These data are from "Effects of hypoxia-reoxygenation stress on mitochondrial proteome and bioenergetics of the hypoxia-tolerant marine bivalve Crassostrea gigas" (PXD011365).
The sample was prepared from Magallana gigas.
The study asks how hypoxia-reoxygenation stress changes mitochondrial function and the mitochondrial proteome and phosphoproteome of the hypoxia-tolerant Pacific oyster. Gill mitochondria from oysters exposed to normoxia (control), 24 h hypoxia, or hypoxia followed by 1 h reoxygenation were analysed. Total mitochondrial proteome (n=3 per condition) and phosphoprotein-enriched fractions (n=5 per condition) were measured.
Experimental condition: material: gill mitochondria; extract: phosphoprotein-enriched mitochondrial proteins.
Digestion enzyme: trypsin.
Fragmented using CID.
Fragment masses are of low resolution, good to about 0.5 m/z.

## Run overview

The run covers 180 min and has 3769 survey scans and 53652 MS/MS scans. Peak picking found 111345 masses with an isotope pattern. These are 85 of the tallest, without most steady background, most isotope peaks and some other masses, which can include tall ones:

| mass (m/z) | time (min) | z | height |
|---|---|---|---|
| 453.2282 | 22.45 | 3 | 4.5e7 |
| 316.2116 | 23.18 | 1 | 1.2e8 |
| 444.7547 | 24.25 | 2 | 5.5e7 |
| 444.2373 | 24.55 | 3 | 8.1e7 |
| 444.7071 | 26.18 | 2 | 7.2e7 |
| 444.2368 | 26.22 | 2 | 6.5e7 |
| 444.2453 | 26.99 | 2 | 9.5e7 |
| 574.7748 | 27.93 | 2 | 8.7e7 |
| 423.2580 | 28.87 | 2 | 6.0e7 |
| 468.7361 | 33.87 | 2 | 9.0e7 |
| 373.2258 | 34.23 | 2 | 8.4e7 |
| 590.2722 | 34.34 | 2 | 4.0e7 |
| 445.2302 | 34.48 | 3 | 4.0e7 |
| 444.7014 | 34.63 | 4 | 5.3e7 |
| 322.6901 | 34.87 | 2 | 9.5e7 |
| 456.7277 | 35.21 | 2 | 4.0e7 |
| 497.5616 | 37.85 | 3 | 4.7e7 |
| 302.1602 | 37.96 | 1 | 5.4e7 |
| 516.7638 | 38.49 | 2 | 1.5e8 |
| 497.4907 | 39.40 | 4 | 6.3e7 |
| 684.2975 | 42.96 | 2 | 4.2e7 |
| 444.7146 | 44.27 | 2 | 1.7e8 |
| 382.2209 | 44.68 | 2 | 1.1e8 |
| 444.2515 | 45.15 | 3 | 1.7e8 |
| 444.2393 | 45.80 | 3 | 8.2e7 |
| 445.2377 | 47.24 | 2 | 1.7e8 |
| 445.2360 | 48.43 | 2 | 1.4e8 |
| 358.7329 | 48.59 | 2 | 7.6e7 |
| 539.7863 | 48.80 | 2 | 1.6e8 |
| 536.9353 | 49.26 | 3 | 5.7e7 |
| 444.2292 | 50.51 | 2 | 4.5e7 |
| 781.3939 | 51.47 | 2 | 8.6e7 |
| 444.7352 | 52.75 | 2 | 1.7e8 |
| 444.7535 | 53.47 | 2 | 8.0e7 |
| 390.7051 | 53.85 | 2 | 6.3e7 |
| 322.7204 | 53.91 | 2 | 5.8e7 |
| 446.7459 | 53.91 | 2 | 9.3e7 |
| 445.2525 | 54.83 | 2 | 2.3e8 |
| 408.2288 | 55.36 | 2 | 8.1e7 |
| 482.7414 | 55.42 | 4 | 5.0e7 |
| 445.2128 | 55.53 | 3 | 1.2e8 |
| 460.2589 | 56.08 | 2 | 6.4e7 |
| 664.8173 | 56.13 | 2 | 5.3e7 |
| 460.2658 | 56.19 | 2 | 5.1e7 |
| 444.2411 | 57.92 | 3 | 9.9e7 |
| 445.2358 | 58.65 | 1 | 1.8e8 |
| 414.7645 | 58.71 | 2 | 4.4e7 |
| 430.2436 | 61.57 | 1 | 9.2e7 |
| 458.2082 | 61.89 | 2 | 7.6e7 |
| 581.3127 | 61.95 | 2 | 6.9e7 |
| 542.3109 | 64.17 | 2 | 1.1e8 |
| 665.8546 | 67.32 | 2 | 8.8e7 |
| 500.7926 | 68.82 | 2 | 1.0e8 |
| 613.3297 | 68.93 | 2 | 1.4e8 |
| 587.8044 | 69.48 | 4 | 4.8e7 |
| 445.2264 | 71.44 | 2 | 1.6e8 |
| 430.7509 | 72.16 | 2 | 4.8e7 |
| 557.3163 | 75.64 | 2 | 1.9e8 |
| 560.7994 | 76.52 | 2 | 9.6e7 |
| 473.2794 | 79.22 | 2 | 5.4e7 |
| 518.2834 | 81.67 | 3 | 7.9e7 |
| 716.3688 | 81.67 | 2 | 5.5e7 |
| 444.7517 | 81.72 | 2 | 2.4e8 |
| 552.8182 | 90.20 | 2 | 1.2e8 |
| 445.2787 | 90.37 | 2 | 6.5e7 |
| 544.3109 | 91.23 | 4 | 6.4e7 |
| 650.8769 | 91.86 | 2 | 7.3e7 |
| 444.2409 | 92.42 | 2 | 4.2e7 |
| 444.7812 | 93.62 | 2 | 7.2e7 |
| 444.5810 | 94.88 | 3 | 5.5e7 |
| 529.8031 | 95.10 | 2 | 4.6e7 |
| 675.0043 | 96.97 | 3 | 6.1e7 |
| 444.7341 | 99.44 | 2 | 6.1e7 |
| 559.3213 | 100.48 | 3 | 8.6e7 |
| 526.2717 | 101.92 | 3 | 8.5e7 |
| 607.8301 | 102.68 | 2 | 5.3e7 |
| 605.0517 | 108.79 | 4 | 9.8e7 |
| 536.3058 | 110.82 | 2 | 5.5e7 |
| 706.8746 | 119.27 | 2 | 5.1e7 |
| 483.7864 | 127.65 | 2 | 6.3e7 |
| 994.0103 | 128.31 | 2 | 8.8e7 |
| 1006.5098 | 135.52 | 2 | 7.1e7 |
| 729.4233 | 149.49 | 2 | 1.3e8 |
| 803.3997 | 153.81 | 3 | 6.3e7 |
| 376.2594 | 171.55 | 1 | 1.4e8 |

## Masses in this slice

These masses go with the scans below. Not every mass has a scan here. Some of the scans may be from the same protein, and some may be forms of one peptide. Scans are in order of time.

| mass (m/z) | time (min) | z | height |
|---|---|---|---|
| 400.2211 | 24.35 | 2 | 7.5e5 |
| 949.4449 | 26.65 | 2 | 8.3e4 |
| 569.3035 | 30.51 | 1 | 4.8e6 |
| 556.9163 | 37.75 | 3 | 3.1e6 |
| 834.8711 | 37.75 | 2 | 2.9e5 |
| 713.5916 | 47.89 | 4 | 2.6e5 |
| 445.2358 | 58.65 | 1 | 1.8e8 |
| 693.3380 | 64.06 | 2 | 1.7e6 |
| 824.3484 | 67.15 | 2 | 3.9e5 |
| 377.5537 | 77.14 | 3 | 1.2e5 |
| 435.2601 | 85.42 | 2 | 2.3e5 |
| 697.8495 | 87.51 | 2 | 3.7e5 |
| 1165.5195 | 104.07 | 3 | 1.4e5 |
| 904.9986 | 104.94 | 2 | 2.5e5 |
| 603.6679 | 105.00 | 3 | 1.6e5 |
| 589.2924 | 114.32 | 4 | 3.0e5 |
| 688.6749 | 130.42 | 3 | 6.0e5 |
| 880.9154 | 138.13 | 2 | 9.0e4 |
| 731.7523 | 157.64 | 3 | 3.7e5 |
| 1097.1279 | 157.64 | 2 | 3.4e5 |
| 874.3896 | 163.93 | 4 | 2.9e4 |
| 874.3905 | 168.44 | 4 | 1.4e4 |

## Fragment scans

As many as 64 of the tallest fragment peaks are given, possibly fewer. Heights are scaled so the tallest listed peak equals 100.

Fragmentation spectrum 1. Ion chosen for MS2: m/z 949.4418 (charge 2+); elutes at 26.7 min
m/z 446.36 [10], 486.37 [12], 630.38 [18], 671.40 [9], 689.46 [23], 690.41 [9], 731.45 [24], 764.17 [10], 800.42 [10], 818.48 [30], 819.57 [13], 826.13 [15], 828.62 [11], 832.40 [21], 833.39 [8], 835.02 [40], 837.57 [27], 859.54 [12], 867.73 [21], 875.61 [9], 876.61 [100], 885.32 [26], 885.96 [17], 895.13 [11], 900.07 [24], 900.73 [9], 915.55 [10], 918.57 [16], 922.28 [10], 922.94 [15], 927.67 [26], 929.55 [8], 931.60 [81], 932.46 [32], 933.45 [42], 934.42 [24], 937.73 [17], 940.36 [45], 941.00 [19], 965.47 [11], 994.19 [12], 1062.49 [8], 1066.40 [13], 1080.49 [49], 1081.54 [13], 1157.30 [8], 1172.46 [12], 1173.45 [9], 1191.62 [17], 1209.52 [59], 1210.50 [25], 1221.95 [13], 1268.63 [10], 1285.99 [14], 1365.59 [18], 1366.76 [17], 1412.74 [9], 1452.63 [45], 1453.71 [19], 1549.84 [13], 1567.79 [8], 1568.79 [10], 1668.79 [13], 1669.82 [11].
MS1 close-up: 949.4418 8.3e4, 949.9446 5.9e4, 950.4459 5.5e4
Matched peaks: 876.61: b17^2 | 1209.52: y11 | 1080.49: y10 | 940.36: precursor-18^2 | 1452.63: y14 | 933.45: y9 | 835.02: y16^2 | 818.48: b8 | 1210.50: y11 iso1 | 731.45: y7 | 934.42: y9 iso1 | 689.46: b7 | 832.40: y8 | 1453.71: y14 iso1 | 630.38: y6 | 1365.59: y13 | 1366.76: y13 iso1 | 1191.62: y11-18 | 1549.84: b15 | 1668.79: y16 | 1066.40: b10 | 819.57: b8 iso1 | 1081.54: y10 iso1 | 486.37: y4 | 965.47: b9 | 1669.82: y16 iso1 | 1268.63: b12 | 446.36: b4 | 800.42: b8-18 | 1412.74: b14 | 671.40: b7-18 | 690.41: b7 iso1 | 1062.49: y10-18 | 1567.79: y15 | 833.39: y8 iso1
Possible sequences:
1) TKTDSGVEFTTTGSHSDK	0.99

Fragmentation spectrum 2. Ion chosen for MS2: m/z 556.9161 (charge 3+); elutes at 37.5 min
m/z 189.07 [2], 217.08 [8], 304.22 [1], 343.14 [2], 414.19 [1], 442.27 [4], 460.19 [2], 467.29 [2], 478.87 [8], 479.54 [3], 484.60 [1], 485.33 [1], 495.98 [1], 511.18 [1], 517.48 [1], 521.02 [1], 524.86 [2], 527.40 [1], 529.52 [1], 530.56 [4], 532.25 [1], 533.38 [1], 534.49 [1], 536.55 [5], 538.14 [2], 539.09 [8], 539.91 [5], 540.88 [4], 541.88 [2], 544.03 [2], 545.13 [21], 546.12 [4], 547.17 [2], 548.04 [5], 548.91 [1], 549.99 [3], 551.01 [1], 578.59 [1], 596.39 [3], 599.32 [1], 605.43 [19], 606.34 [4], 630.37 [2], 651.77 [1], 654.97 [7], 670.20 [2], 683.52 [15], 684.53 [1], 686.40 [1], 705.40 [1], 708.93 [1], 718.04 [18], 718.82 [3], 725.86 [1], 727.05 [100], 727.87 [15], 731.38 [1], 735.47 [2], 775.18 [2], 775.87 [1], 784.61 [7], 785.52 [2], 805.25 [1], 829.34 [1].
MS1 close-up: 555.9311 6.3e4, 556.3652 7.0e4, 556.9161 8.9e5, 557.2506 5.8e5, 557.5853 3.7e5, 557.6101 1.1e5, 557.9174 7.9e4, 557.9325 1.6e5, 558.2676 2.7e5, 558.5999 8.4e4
Matched peaks: 727.05: y14^2 | 605.43: y11^2 | 718.04: y14-18^2 | 683.52: y13^2 | 217.08: b2 | 784.61: y15^2 | 654.97: y12^2 | 442.27: b5-18 | 596.39: y11-18^2 | 460.19: b5
Possible sequences:
1) TDSGVEFTTTGSHSDK	0.99

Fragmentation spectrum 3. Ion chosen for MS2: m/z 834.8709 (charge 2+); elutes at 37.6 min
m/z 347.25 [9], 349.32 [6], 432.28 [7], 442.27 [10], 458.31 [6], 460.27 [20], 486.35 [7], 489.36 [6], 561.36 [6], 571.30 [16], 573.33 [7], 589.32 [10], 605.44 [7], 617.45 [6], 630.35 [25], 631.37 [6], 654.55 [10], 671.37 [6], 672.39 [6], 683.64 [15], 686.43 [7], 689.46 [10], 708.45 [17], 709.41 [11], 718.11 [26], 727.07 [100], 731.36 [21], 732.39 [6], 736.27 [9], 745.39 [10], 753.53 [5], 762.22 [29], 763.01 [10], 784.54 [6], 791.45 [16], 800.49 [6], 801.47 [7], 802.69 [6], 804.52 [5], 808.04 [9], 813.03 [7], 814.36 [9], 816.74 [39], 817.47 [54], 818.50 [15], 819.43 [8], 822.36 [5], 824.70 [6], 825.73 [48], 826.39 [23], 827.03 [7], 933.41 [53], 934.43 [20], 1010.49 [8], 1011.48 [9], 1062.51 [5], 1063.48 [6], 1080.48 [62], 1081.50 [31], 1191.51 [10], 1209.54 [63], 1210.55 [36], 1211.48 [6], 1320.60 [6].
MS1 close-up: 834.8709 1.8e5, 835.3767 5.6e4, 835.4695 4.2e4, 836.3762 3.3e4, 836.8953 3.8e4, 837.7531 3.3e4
The same neutral mass as scan 2, in a different charge state and at about the same time. The peaks in common include scan 2's b5, y11^2, y13^2, y14^2 and y15^2.
Matched peaks: 727.07: y14^2 | 1209.54: y11 | 1080.48: y10 | 933.41: y9 | 825.73: precursor-18^2 | 1210.55: y11 iso1 | 1081.50: y10 iso1 | 630.35: y6 | 731.36: y7 | 460.27: b5 | 934.43: y9 iso1 | 571.30: b6-18 | 683.64: y13^2 | 1191.51: y11-18 | 442.27: b5-18 | 589.32: b6 | 736.27: b7 | 1011.48: a10 | 814.36: y8-18 | 486.35: y4 | 573.33: y5 | 605.44: y11^2 | 432.28: a5 | 349.32: y3 | 784.54: y15^2 | 732.39: y7 iso1 | 1320.60: b13 | 1063.48: y10-17 | 561.36: a6 | 631.37: y6 iso1 | 1062.51: y10-18
Possible sequences:
1) TDSGVEFTTTGSHSDK	0.99

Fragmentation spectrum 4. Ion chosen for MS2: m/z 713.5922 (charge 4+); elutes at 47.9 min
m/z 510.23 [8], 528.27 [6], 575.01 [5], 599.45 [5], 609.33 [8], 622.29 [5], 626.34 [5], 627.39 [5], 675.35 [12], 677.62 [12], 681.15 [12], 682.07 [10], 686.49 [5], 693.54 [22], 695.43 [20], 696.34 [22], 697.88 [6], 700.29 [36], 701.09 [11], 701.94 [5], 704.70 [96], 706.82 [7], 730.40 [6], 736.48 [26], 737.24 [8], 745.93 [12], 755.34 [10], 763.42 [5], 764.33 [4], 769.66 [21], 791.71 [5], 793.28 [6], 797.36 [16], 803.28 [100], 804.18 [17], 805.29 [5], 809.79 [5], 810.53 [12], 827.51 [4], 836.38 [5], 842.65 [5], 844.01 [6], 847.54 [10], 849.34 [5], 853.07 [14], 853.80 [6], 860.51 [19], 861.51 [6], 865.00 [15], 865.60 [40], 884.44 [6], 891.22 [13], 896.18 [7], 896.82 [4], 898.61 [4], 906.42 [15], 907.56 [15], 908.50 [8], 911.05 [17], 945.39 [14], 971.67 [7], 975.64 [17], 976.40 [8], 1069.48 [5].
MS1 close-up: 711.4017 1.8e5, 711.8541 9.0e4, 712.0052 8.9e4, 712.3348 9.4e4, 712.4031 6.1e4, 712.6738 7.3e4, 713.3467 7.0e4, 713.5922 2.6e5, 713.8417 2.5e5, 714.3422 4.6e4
Matched peaks: 803.28: y21^3 | 693.54: y18^3 | 860.51: y15^2 | 911.05: y16^2 | 975.64: y17^2 | 891.22: y8 | 745.93: y13^2 | 675.35: y6 | 681.15: y12^2 or b12^2 | 510.23: y9^2 | 809.79: y14^2
Possible sequences:
1) QESVTVEKETTQENVEKSEGNVEEK with an M+1 precursor	0.98

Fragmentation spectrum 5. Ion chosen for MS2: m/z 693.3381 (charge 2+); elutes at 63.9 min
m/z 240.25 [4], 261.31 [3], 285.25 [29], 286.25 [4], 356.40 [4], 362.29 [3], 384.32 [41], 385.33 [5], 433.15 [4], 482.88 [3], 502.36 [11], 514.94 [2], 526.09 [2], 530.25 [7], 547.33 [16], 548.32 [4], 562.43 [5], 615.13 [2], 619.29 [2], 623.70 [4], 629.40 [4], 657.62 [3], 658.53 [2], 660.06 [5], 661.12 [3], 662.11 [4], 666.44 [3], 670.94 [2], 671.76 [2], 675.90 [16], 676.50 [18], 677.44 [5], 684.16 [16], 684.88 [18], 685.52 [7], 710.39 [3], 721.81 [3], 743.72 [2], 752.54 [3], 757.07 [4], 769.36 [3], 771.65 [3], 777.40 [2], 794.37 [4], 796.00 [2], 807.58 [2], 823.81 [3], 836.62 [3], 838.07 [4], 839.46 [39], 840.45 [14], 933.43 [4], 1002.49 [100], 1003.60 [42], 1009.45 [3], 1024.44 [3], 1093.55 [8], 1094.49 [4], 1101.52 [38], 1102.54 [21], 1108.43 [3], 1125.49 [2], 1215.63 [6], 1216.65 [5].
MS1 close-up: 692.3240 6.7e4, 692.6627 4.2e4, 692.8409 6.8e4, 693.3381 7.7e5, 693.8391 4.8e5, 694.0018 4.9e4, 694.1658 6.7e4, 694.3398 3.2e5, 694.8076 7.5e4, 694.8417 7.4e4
Matched peaks: nothing assigned
Possible sequences: no reliable match

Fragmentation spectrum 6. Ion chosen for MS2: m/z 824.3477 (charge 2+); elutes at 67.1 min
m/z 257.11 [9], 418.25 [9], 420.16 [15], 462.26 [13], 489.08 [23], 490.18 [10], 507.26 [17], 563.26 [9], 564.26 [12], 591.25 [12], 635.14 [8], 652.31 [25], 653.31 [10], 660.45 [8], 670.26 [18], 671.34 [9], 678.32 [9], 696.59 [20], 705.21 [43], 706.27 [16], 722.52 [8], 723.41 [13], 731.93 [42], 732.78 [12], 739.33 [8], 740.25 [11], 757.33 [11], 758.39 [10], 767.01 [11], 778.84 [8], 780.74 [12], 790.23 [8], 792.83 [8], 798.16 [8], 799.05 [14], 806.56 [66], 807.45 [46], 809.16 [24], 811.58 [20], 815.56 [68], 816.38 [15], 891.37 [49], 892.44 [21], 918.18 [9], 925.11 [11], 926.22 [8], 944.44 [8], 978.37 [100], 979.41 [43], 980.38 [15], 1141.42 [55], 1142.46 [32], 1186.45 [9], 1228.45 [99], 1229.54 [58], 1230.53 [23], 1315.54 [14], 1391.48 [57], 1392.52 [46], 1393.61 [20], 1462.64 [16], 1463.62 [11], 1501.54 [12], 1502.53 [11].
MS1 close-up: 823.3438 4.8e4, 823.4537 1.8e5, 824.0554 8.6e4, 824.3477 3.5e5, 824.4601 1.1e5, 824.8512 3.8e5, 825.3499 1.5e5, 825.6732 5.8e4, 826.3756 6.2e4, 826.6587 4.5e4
Matched peaks: 978.37: y8 | 1228.45: y10 | 815.56: precursor-18^2 | 1229.54: y10 iso1 | 1391.48: y11 | 1141.42: y9 | 891.37: y7 | 1392.52: y11 iso1 | 979.41: y8 iso1 | 705.21: y6 | 731.93: y12^2 | 1142.46: y9 iso1 | 652.31: b6-18 | 489.08: b5-18 | 892.44: y7 iso1 | 670.26: b6 | 507.26: b5 | 706.27: y6 iso1 | 1462.64: y12 | 420.16: b4 | 1315.54: b11 | 462.26: y4 | 591.25: y5 | 1501.54: b13 | 1463.62: y12 iso1 | 757.33: b7 | 1502.53: b13 iso1 | 740.25: b7-17 | 1186.45: b10 | 257.11: b3 | 671.34: b6 iso1 | 739.33: b7-18
Possible sequences:
1) NAAYSYSWNEEGEK	0.99

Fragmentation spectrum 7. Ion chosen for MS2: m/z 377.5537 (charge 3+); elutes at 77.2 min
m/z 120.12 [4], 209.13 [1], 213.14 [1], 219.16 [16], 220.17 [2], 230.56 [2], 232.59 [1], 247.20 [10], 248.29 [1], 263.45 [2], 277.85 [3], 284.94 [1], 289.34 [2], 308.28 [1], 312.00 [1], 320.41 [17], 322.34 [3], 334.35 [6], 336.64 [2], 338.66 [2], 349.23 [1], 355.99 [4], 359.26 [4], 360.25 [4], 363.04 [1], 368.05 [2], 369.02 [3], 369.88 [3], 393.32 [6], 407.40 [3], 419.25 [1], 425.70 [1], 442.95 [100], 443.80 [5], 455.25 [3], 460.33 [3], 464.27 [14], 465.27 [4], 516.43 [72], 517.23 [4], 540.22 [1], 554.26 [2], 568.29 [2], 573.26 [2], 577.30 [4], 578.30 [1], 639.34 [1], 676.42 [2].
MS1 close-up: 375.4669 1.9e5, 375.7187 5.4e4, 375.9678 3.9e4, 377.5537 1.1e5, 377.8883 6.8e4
Matched peaks: 442.95: y8^2 | 516.43: y9^2 | 219.16: a2 | 464.27: y4 | 247.20: b2 | 334.35: b6^2 | 393.32: y3 | 577.30: y5 | 465.27: y4 iso1 | 120.12: F immonium | 407.40: y7^2 | 455.25: b4 | 277.85: b5^2 | 322.34: y2 | 554.26: b5 | 578.30: y5 iso1
Possible sequences:
1) VFAHVLAAFR	0.99

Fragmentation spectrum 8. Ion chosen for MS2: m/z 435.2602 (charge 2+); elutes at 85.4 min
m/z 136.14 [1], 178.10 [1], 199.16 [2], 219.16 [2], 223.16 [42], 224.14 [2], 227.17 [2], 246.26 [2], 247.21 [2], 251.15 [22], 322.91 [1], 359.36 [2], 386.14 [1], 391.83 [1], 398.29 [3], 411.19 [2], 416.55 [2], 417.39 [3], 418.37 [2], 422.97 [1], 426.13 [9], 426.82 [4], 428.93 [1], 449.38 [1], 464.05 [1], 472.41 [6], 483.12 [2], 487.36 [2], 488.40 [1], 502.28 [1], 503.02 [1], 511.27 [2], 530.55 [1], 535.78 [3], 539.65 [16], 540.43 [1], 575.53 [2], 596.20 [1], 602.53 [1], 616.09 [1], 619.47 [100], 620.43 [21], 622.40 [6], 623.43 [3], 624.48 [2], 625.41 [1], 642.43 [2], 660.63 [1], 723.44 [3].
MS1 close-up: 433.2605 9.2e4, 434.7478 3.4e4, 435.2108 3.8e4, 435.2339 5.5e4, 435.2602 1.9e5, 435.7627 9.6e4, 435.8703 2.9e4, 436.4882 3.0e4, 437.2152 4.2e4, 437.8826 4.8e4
Matched peaks: 619.47: y5 | 223.16: a2 | 251.15: b2 | 620.43: y5 iso1 | 426.13: precursor-18^2 | 472.41: y4 | 723.44: b6 | 398.29: b3 | 511.27: b4 | 359.36: y3
Possible sequences:
1) SYFLIVK	0.99

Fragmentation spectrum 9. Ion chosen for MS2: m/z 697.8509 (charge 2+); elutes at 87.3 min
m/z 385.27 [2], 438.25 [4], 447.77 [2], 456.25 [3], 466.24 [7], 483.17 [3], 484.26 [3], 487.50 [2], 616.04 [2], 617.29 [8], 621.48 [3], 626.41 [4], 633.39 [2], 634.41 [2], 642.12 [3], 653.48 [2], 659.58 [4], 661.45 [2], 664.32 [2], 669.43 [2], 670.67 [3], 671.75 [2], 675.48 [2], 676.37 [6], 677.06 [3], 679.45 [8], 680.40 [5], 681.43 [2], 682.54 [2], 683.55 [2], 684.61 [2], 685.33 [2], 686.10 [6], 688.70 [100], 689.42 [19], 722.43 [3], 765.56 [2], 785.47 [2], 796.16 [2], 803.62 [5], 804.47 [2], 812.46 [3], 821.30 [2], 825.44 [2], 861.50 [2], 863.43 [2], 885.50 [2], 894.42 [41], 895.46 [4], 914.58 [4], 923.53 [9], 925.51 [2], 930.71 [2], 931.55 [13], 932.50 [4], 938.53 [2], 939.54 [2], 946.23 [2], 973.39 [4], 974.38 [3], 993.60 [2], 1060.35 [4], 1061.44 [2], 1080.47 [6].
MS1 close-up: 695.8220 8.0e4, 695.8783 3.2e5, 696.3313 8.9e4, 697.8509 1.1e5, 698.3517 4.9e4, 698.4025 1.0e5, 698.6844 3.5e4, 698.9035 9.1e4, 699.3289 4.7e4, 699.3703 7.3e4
Matched peaks: 688.70: precursor-18^2 | 894.42: y8 | 617.29: y6-17 | 1080.47: y10 | 895.46: y8 iso1 | 484.26: b4-17 | 483.17: b4-18 | 993.60: y9 | 385.27: b3-17 | 634.41: y6
Possible sequences:
1) QWSVPYVETSAK	0.90

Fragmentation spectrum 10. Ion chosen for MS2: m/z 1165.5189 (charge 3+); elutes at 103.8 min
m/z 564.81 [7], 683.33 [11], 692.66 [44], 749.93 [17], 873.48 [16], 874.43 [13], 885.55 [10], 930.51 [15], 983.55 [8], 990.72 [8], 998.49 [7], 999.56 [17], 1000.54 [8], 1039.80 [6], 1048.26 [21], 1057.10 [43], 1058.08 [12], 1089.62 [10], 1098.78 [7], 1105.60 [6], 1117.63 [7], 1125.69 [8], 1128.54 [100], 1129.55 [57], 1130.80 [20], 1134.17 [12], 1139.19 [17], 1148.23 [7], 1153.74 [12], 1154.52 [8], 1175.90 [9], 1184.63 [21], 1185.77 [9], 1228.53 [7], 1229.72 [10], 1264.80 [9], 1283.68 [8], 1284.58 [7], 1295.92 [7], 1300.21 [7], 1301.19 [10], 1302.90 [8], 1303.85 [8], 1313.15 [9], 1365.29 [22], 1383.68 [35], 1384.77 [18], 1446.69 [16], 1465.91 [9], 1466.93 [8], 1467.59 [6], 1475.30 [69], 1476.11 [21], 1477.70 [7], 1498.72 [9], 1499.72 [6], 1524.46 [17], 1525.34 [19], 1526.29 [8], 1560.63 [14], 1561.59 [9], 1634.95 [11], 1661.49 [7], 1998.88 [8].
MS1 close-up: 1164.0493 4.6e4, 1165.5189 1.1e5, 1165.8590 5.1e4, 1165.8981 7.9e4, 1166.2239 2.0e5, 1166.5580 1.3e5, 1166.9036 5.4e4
Matched peaks: 1475.30: y26^2 | 1365.29: y24^2 | 1524.46: b28^2 or y27^2 | 1446.69: y25^2 | 1560.63: y28^2 | 1089.62: y29^3 | 983.55: y17^2 | 1125.69: b21-18^2
Possible sequences:
1) NNFAVGYEASDFTIHTNVN(deam)DGAEYC(cam)GSIYHK	0.35
2) NNFAVGYEASDFTIHTN(deam)VNDGAEYC(cam)GSIYHK	0.30

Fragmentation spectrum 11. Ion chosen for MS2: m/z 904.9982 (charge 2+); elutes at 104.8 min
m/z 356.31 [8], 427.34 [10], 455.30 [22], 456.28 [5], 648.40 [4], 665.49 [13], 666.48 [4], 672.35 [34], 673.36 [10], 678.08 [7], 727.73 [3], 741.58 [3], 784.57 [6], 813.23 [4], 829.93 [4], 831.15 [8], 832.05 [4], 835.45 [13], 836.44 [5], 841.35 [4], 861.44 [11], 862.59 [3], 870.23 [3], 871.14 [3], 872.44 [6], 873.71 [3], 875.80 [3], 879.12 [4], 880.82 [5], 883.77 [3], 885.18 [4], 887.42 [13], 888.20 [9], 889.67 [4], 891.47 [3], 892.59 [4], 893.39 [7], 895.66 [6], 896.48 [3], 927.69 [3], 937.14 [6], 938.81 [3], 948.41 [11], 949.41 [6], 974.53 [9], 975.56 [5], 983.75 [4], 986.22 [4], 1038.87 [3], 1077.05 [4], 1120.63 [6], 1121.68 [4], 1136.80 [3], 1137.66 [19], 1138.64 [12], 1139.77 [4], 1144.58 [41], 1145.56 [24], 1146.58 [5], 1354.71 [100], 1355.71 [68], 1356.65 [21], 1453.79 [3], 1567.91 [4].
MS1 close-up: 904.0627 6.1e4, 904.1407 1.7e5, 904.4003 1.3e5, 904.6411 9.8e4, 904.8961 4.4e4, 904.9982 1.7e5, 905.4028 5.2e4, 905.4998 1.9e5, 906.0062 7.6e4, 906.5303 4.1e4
Matched peaks: 1354.71: y12 | 1355.71: y12 iso1 | 1144.58: y10 | 672.35: y6 | 1145.56: y10 iso1 | 455.30: b4 | 1137.66: b10 | 835.45: y7 | 665.49: b6 | 1138.64: b10 iso1 | 861.44: b8 | 948.41: y8 | 673.36: y6 iso1 | 427.34: a4 | 974.53: b9 | 356.31: b3 | 678.08: y12^2 | 1120.63: b10-17 | 784.57: y14^2 | 949.41: y8 iso1 | 975.56: b9 iso1 | 456.28: b4 iso1 | 836.44: y7 iso1 | 1121.68: b10-17 iso1 | 648.40: b6-17 | 1567.91: y14 | 666.48: b6 iso1 | 862.59: b8 iso1 | 1453.79: y13
Possible sequences:
1) IQNVPIPVLYPQDANK	0.90

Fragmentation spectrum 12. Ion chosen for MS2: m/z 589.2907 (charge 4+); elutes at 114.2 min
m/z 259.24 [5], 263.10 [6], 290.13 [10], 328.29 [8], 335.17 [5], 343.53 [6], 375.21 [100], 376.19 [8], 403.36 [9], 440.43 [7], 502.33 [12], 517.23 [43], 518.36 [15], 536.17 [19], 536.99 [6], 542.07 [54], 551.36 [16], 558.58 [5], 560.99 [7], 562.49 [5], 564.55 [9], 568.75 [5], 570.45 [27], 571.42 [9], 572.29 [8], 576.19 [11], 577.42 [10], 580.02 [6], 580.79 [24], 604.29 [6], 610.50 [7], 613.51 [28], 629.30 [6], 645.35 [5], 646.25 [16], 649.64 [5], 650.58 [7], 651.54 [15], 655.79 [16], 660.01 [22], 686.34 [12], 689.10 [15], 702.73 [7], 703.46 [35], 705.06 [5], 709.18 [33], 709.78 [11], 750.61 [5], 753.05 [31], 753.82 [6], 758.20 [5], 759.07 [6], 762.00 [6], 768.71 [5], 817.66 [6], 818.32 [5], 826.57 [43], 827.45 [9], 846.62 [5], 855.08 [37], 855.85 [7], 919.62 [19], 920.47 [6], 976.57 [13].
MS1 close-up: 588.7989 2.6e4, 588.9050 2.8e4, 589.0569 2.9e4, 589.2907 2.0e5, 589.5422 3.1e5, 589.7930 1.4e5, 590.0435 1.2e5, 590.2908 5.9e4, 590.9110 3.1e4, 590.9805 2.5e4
Matched peaks: 826.57: b14^2 | 517.23: y4 | 855.08: b15^2 | 703.46: y6 | 709.18: y18^3 | 753.05: b13^2 | 613.51: b16^3 | 570.45: b15^3 | 660.01: b12^2 | 919.62: b16^2 | 551.36: b14^3 | 646.25: y5 | 655.79: y17^3 | 518.36: y4 iso1 | 689.10: b18^3 | 976.57: b17^2 | 686.34: y11^2 or y6-17 | 502.33: b13^3 | 290.13: y2 | 403.36: y3 | 610.50: b11^2 | 560.99: b10^2 | 629.30: y5-17
Possible sequences:
1) DNC(cam)GGLLRPHVVWFGENLDR	0.99

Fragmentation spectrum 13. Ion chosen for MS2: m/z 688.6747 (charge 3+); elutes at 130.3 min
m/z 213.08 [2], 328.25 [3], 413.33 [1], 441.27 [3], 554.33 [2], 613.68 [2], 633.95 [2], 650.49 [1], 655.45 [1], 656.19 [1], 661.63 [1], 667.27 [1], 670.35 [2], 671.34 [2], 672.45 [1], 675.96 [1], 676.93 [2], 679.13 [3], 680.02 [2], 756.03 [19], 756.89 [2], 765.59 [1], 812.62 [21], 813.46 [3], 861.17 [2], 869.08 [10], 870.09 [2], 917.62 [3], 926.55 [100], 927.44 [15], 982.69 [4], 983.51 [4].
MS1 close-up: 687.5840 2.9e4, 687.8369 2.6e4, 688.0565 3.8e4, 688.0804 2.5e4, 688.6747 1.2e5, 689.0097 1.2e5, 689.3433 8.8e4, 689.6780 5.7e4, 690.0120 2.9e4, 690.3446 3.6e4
Matched peaks: 926.55: y15^2 | 812.62: y13^2 | 756.03: y12^2 or b13-18^2 | 869.08: y14^2 | 328.25: b3 | 917.62: y15-18^2 | 441.27: b4 | 213.08: b2
Possible sequences:
1) VLDLIDEC(cam)HGFDNYILK	0.99

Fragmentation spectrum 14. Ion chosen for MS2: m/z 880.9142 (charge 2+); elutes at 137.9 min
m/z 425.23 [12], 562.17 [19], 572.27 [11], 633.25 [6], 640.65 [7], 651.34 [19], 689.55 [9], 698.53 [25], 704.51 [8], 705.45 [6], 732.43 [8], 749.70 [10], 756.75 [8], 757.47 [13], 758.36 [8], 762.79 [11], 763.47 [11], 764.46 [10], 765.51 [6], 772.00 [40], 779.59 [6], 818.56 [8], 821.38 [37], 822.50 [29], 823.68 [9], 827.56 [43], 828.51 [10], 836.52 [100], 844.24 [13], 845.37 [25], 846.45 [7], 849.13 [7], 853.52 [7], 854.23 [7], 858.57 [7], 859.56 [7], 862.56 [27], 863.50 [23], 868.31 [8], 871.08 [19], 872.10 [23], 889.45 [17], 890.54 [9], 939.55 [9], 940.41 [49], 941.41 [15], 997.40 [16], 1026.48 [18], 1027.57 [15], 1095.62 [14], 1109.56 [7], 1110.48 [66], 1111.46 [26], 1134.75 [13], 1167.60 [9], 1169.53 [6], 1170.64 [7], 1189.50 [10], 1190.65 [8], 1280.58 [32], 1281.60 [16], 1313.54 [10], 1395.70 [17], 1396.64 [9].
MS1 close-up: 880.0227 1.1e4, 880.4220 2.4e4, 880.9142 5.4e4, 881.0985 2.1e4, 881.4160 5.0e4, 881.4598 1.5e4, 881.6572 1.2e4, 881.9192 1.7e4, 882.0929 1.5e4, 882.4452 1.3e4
Matched peaks: 836.52: b16^2 | 1110.48: b11 | 940.41: b9 | 827.56: b16-18^2 or b8 | 772.00: b15^2 | 821.38: y8 | 1280.58: b13 | 1111.46: b11 iso1 | 698.53: b14^2 | 872.10: precursor-18^2 | 562.17: b6 | 651.34: y6 | 1395.70: b14 | 997.40: b10 | 1281.60: b13 iso1 | 941.41: b9 iso1 | 1313.54: y13 | 1167.60: b12 | 1396.64: b14 iso1 | 633.25: y6-18
Possible sequences:
1) N(deam)FNAGGHQLGLGLDFEA	0.75
2) NFN(deam)AGGHQLGLGLDFEA	0.20

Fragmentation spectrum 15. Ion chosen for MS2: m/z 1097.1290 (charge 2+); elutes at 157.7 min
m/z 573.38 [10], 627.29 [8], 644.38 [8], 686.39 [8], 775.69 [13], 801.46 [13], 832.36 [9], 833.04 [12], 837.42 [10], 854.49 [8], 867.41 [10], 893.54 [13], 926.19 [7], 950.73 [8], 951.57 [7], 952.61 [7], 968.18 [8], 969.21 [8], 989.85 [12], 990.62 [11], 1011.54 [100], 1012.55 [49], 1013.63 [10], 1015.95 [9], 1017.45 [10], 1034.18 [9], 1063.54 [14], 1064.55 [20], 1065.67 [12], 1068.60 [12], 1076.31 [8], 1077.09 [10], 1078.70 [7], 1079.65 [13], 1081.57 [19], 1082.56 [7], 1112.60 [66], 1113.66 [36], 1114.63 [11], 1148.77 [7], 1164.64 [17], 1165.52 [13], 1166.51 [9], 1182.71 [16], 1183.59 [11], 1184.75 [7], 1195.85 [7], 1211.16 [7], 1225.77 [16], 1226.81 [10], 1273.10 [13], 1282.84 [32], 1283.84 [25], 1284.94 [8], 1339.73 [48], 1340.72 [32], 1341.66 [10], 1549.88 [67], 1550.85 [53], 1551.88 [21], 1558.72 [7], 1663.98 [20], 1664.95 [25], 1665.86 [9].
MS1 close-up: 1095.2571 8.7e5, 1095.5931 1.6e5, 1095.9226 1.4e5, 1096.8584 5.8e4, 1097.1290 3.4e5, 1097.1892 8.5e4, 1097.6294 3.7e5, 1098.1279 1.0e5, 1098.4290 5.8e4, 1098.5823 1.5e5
Matched peaks: 1011.54: y9 | 1549.88: y15 | 1112.60: y10 | 1550.85: y15 iso1 | 1012.55: y9 iso1 | 1339.73: y13 | 1113.66: y10 iso1 | 1282.84: y12 | 1340.72: y13 iso1 | 1664.95: y16 iso1 | 1283.84: y12 iso1 | 1663.98: y16 | 1064.55: b11-17 | 1081.57: b11 | 1164.64: b12-18 | 1225.77: y11 | 1182.71: b12 | 1063.54: b11-18 | 775.69: y15^2 | 801.46: y7 | 893.54: b9-18 | 1165.52: b12-18 iso1 | 1065.67: b11-17 iso1 | 1183.59: b12 iso1 | 837.42: b8-17 | 1226.81: y11 iso1 | 573.38: y5 | 627.29: b6-17 | 686.39: y6 | 644.38: b6 | 854.49: b8 | 1082.56: b11 iso1
Possible sequences:
1) TLESVNPLGGLTPLDILTAIR	0.99

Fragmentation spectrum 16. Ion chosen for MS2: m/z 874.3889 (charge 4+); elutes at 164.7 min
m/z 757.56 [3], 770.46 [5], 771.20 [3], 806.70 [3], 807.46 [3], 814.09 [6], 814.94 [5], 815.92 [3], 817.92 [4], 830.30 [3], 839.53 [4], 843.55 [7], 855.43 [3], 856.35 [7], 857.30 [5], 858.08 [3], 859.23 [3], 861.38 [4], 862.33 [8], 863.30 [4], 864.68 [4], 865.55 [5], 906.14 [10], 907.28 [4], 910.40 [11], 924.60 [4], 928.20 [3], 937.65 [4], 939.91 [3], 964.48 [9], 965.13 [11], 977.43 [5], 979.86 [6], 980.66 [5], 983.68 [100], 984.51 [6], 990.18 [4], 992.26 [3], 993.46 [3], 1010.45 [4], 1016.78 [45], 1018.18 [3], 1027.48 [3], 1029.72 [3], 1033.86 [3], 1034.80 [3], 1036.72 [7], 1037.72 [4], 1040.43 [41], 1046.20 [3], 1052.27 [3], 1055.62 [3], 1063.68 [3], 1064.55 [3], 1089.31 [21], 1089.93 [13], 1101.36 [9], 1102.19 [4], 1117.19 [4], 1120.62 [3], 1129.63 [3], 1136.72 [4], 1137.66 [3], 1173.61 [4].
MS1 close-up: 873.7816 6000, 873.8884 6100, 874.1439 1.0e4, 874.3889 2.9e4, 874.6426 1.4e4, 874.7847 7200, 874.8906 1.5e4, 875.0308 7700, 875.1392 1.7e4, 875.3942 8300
Matched peaks: 1016.78: y27^3 | 1040.43: y28^3 | 1089.31: y29^3 | 1089.93: y19^2 | 910.40: y24^3 | 964.48: y25^3 | 1027.48: y8
Possible sequences:
1) NNFAVGYEASDFTIHTNVNDGAEYC(cam)GSIYHK with an M+1 precursor	0.20
2) N(deam)NFAVGYEASDFTIHTNVNDGAEYC(cam)GSIYHK	0.05

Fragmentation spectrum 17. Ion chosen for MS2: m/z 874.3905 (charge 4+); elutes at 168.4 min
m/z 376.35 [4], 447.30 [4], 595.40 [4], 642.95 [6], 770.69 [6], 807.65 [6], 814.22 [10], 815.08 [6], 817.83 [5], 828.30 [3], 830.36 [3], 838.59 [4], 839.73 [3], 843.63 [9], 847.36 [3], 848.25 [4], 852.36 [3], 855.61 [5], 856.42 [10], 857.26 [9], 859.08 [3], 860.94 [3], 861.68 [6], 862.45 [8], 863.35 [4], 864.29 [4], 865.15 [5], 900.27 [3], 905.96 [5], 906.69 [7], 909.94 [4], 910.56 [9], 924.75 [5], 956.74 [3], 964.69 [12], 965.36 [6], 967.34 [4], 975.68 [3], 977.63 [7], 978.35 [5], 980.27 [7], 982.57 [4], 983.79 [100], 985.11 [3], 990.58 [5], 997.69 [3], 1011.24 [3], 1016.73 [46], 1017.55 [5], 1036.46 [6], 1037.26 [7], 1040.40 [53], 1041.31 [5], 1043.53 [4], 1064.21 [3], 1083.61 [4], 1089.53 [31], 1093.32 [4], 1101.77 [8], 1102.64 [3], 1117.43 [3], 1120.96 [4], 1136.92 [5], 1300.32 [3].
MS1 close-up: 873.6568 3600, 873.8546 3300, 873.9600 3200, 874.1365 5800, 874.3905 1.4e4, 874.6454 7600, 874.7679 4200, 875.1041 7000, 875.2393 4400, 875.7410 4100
Matched peaks: 983.79: y26^3 | 1040.40: y28^3 | 1016.73: y27^3 | 1089.53: y29^3 | 964.69: y25^3 | 910.56: y24^3 | 843.63: y22^3 | 1036.46: b10-17 | 1300.32: y23^2
Possible sequences:
1) NNFAVGYEASDFTIHTNVNDGAEYC(cam)GSIYHK with an M+1 precursor	0.75

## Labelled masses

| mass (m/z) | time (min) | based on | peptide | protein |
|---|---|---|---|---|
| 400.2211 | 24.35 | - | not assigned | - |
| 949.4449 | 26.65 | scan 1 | TKTDSGVEFTTTGSHSDK | Voltage-dependent anion-selective channel protein 2 (K1QXY2) |
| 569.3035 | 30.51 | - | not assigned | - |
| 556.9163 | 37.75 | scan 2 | TDSGVEFTTTGSHSDK | Voltage-dependent anion-selective channel protein 2 (K1QXY2) |
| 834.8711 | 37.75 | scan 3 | TDSGVEFTTTGSHSDK | Voltage-dependent anion-selective channel protein 2 (K1QXY2) |
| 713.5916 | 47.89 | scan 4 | QESVTVEKETTQENVEKSEGNVEEK with an M+1 precursor | Uncharacterized protein (K1Q6L0) |
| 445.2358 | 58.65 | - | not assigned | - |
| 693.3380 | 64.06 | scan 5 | not assigned | - |
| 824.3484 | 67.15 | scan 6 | NAAYSYSWNEEGEK | Large ribosomal subunit protein bL28m (K1P1G7) |
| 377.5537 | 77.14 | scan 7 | VFAHVLAAFR | Beta-arrestin-1 (K1QR59) |
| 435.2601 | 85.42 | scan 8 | SYFLIVK | dynamin GTPase (K1QY12) |
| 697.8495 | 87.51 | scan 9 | QWSVPYVETSAK | small monomeric GTPase (A0A8W8M3W9) |
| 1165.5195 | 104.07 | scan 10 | NNFAVGYEASDFTIHTNVN(deam)DGAEYC(cam)GSIYHK (only a guess) | Voltage-dependent anion-selective channel protein 2 (K1QXY2), if the peptide is right |
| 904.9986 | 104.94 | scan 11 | IQNVPIPVLYPQDANK | Large ribosomal subunit protein bL28m (K1P1G7) |
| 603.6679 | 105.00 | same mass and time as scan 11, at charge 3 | IQNVPIPVLYPQDANK | Large ribosomal subunit protein bL28m (K1P1G7) |
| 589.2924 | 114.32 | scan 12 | DNC(cam)GGLLRPHVVWFGENLDR | NAD-dependent protein deacylase (A0A8W8M955) |
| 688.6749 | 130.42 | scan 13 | VLDLIDEC(cam)HGFDNYILK | Large ribosomal subunit protein bL28m (K1P1G7) |
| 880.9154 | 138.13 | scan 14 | N(deam)FNAGGHQLGLGLDFEA (site uncertain) | Voltage-dependent anion-selective channel protein 2 (K1QXY2) |
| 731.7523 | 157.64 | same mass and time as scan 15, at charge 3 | TLESVNPLGGLTPLDILTAIR | dynamin GTPase (K1QY12) |
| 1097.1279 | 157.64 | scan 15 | TLESVNPLGGLTPLDILTAIR | dynamin GTPase (K1QY12) |
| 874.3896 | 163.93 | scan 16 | NNFAVGYEASDFTIHTNVNDGAEYC(cam)GSIYHK with an M+1 precursor (only a guess) | Voltage-dependent anion-selective channel protein 2 (K1QXY2), if the peptide is right |
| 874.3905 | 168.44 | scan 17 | NNFAVGYEASDFTIHTNVNDGAEYC(cam)GSIYHK with an M+1 precursor (uncertain) | Voltage-dependent anion-selective channel protein 2 (K1QXY2), if the peptide is right |

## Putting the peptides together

- Scans 1, 2, 3 and 14: 3 peptides of Voltage-dependent anion-selective channel protein 2 (CGI_10008722, K1QXY2, Magallana gigas). These scans cover residues 68-85 and 300-316 of its 316 residues. Scans 10, 16 and 17 may belong here too.
- Scans 6, 11 and 13: 3 peptides of Large ribosomal subunit protein bL28m (CGI_10000355, K1P1G7, Magallana gigas). These scans cover residues 8-21, 63-78 and 133-149 of its 253 residues.
- Scans 8 and 15: 2 peptides of dynamin GTPase (CGI_10003697, K1QY12, Magallana gigas). These scans cover residues 377-397 and 605-611 of its 688 residues.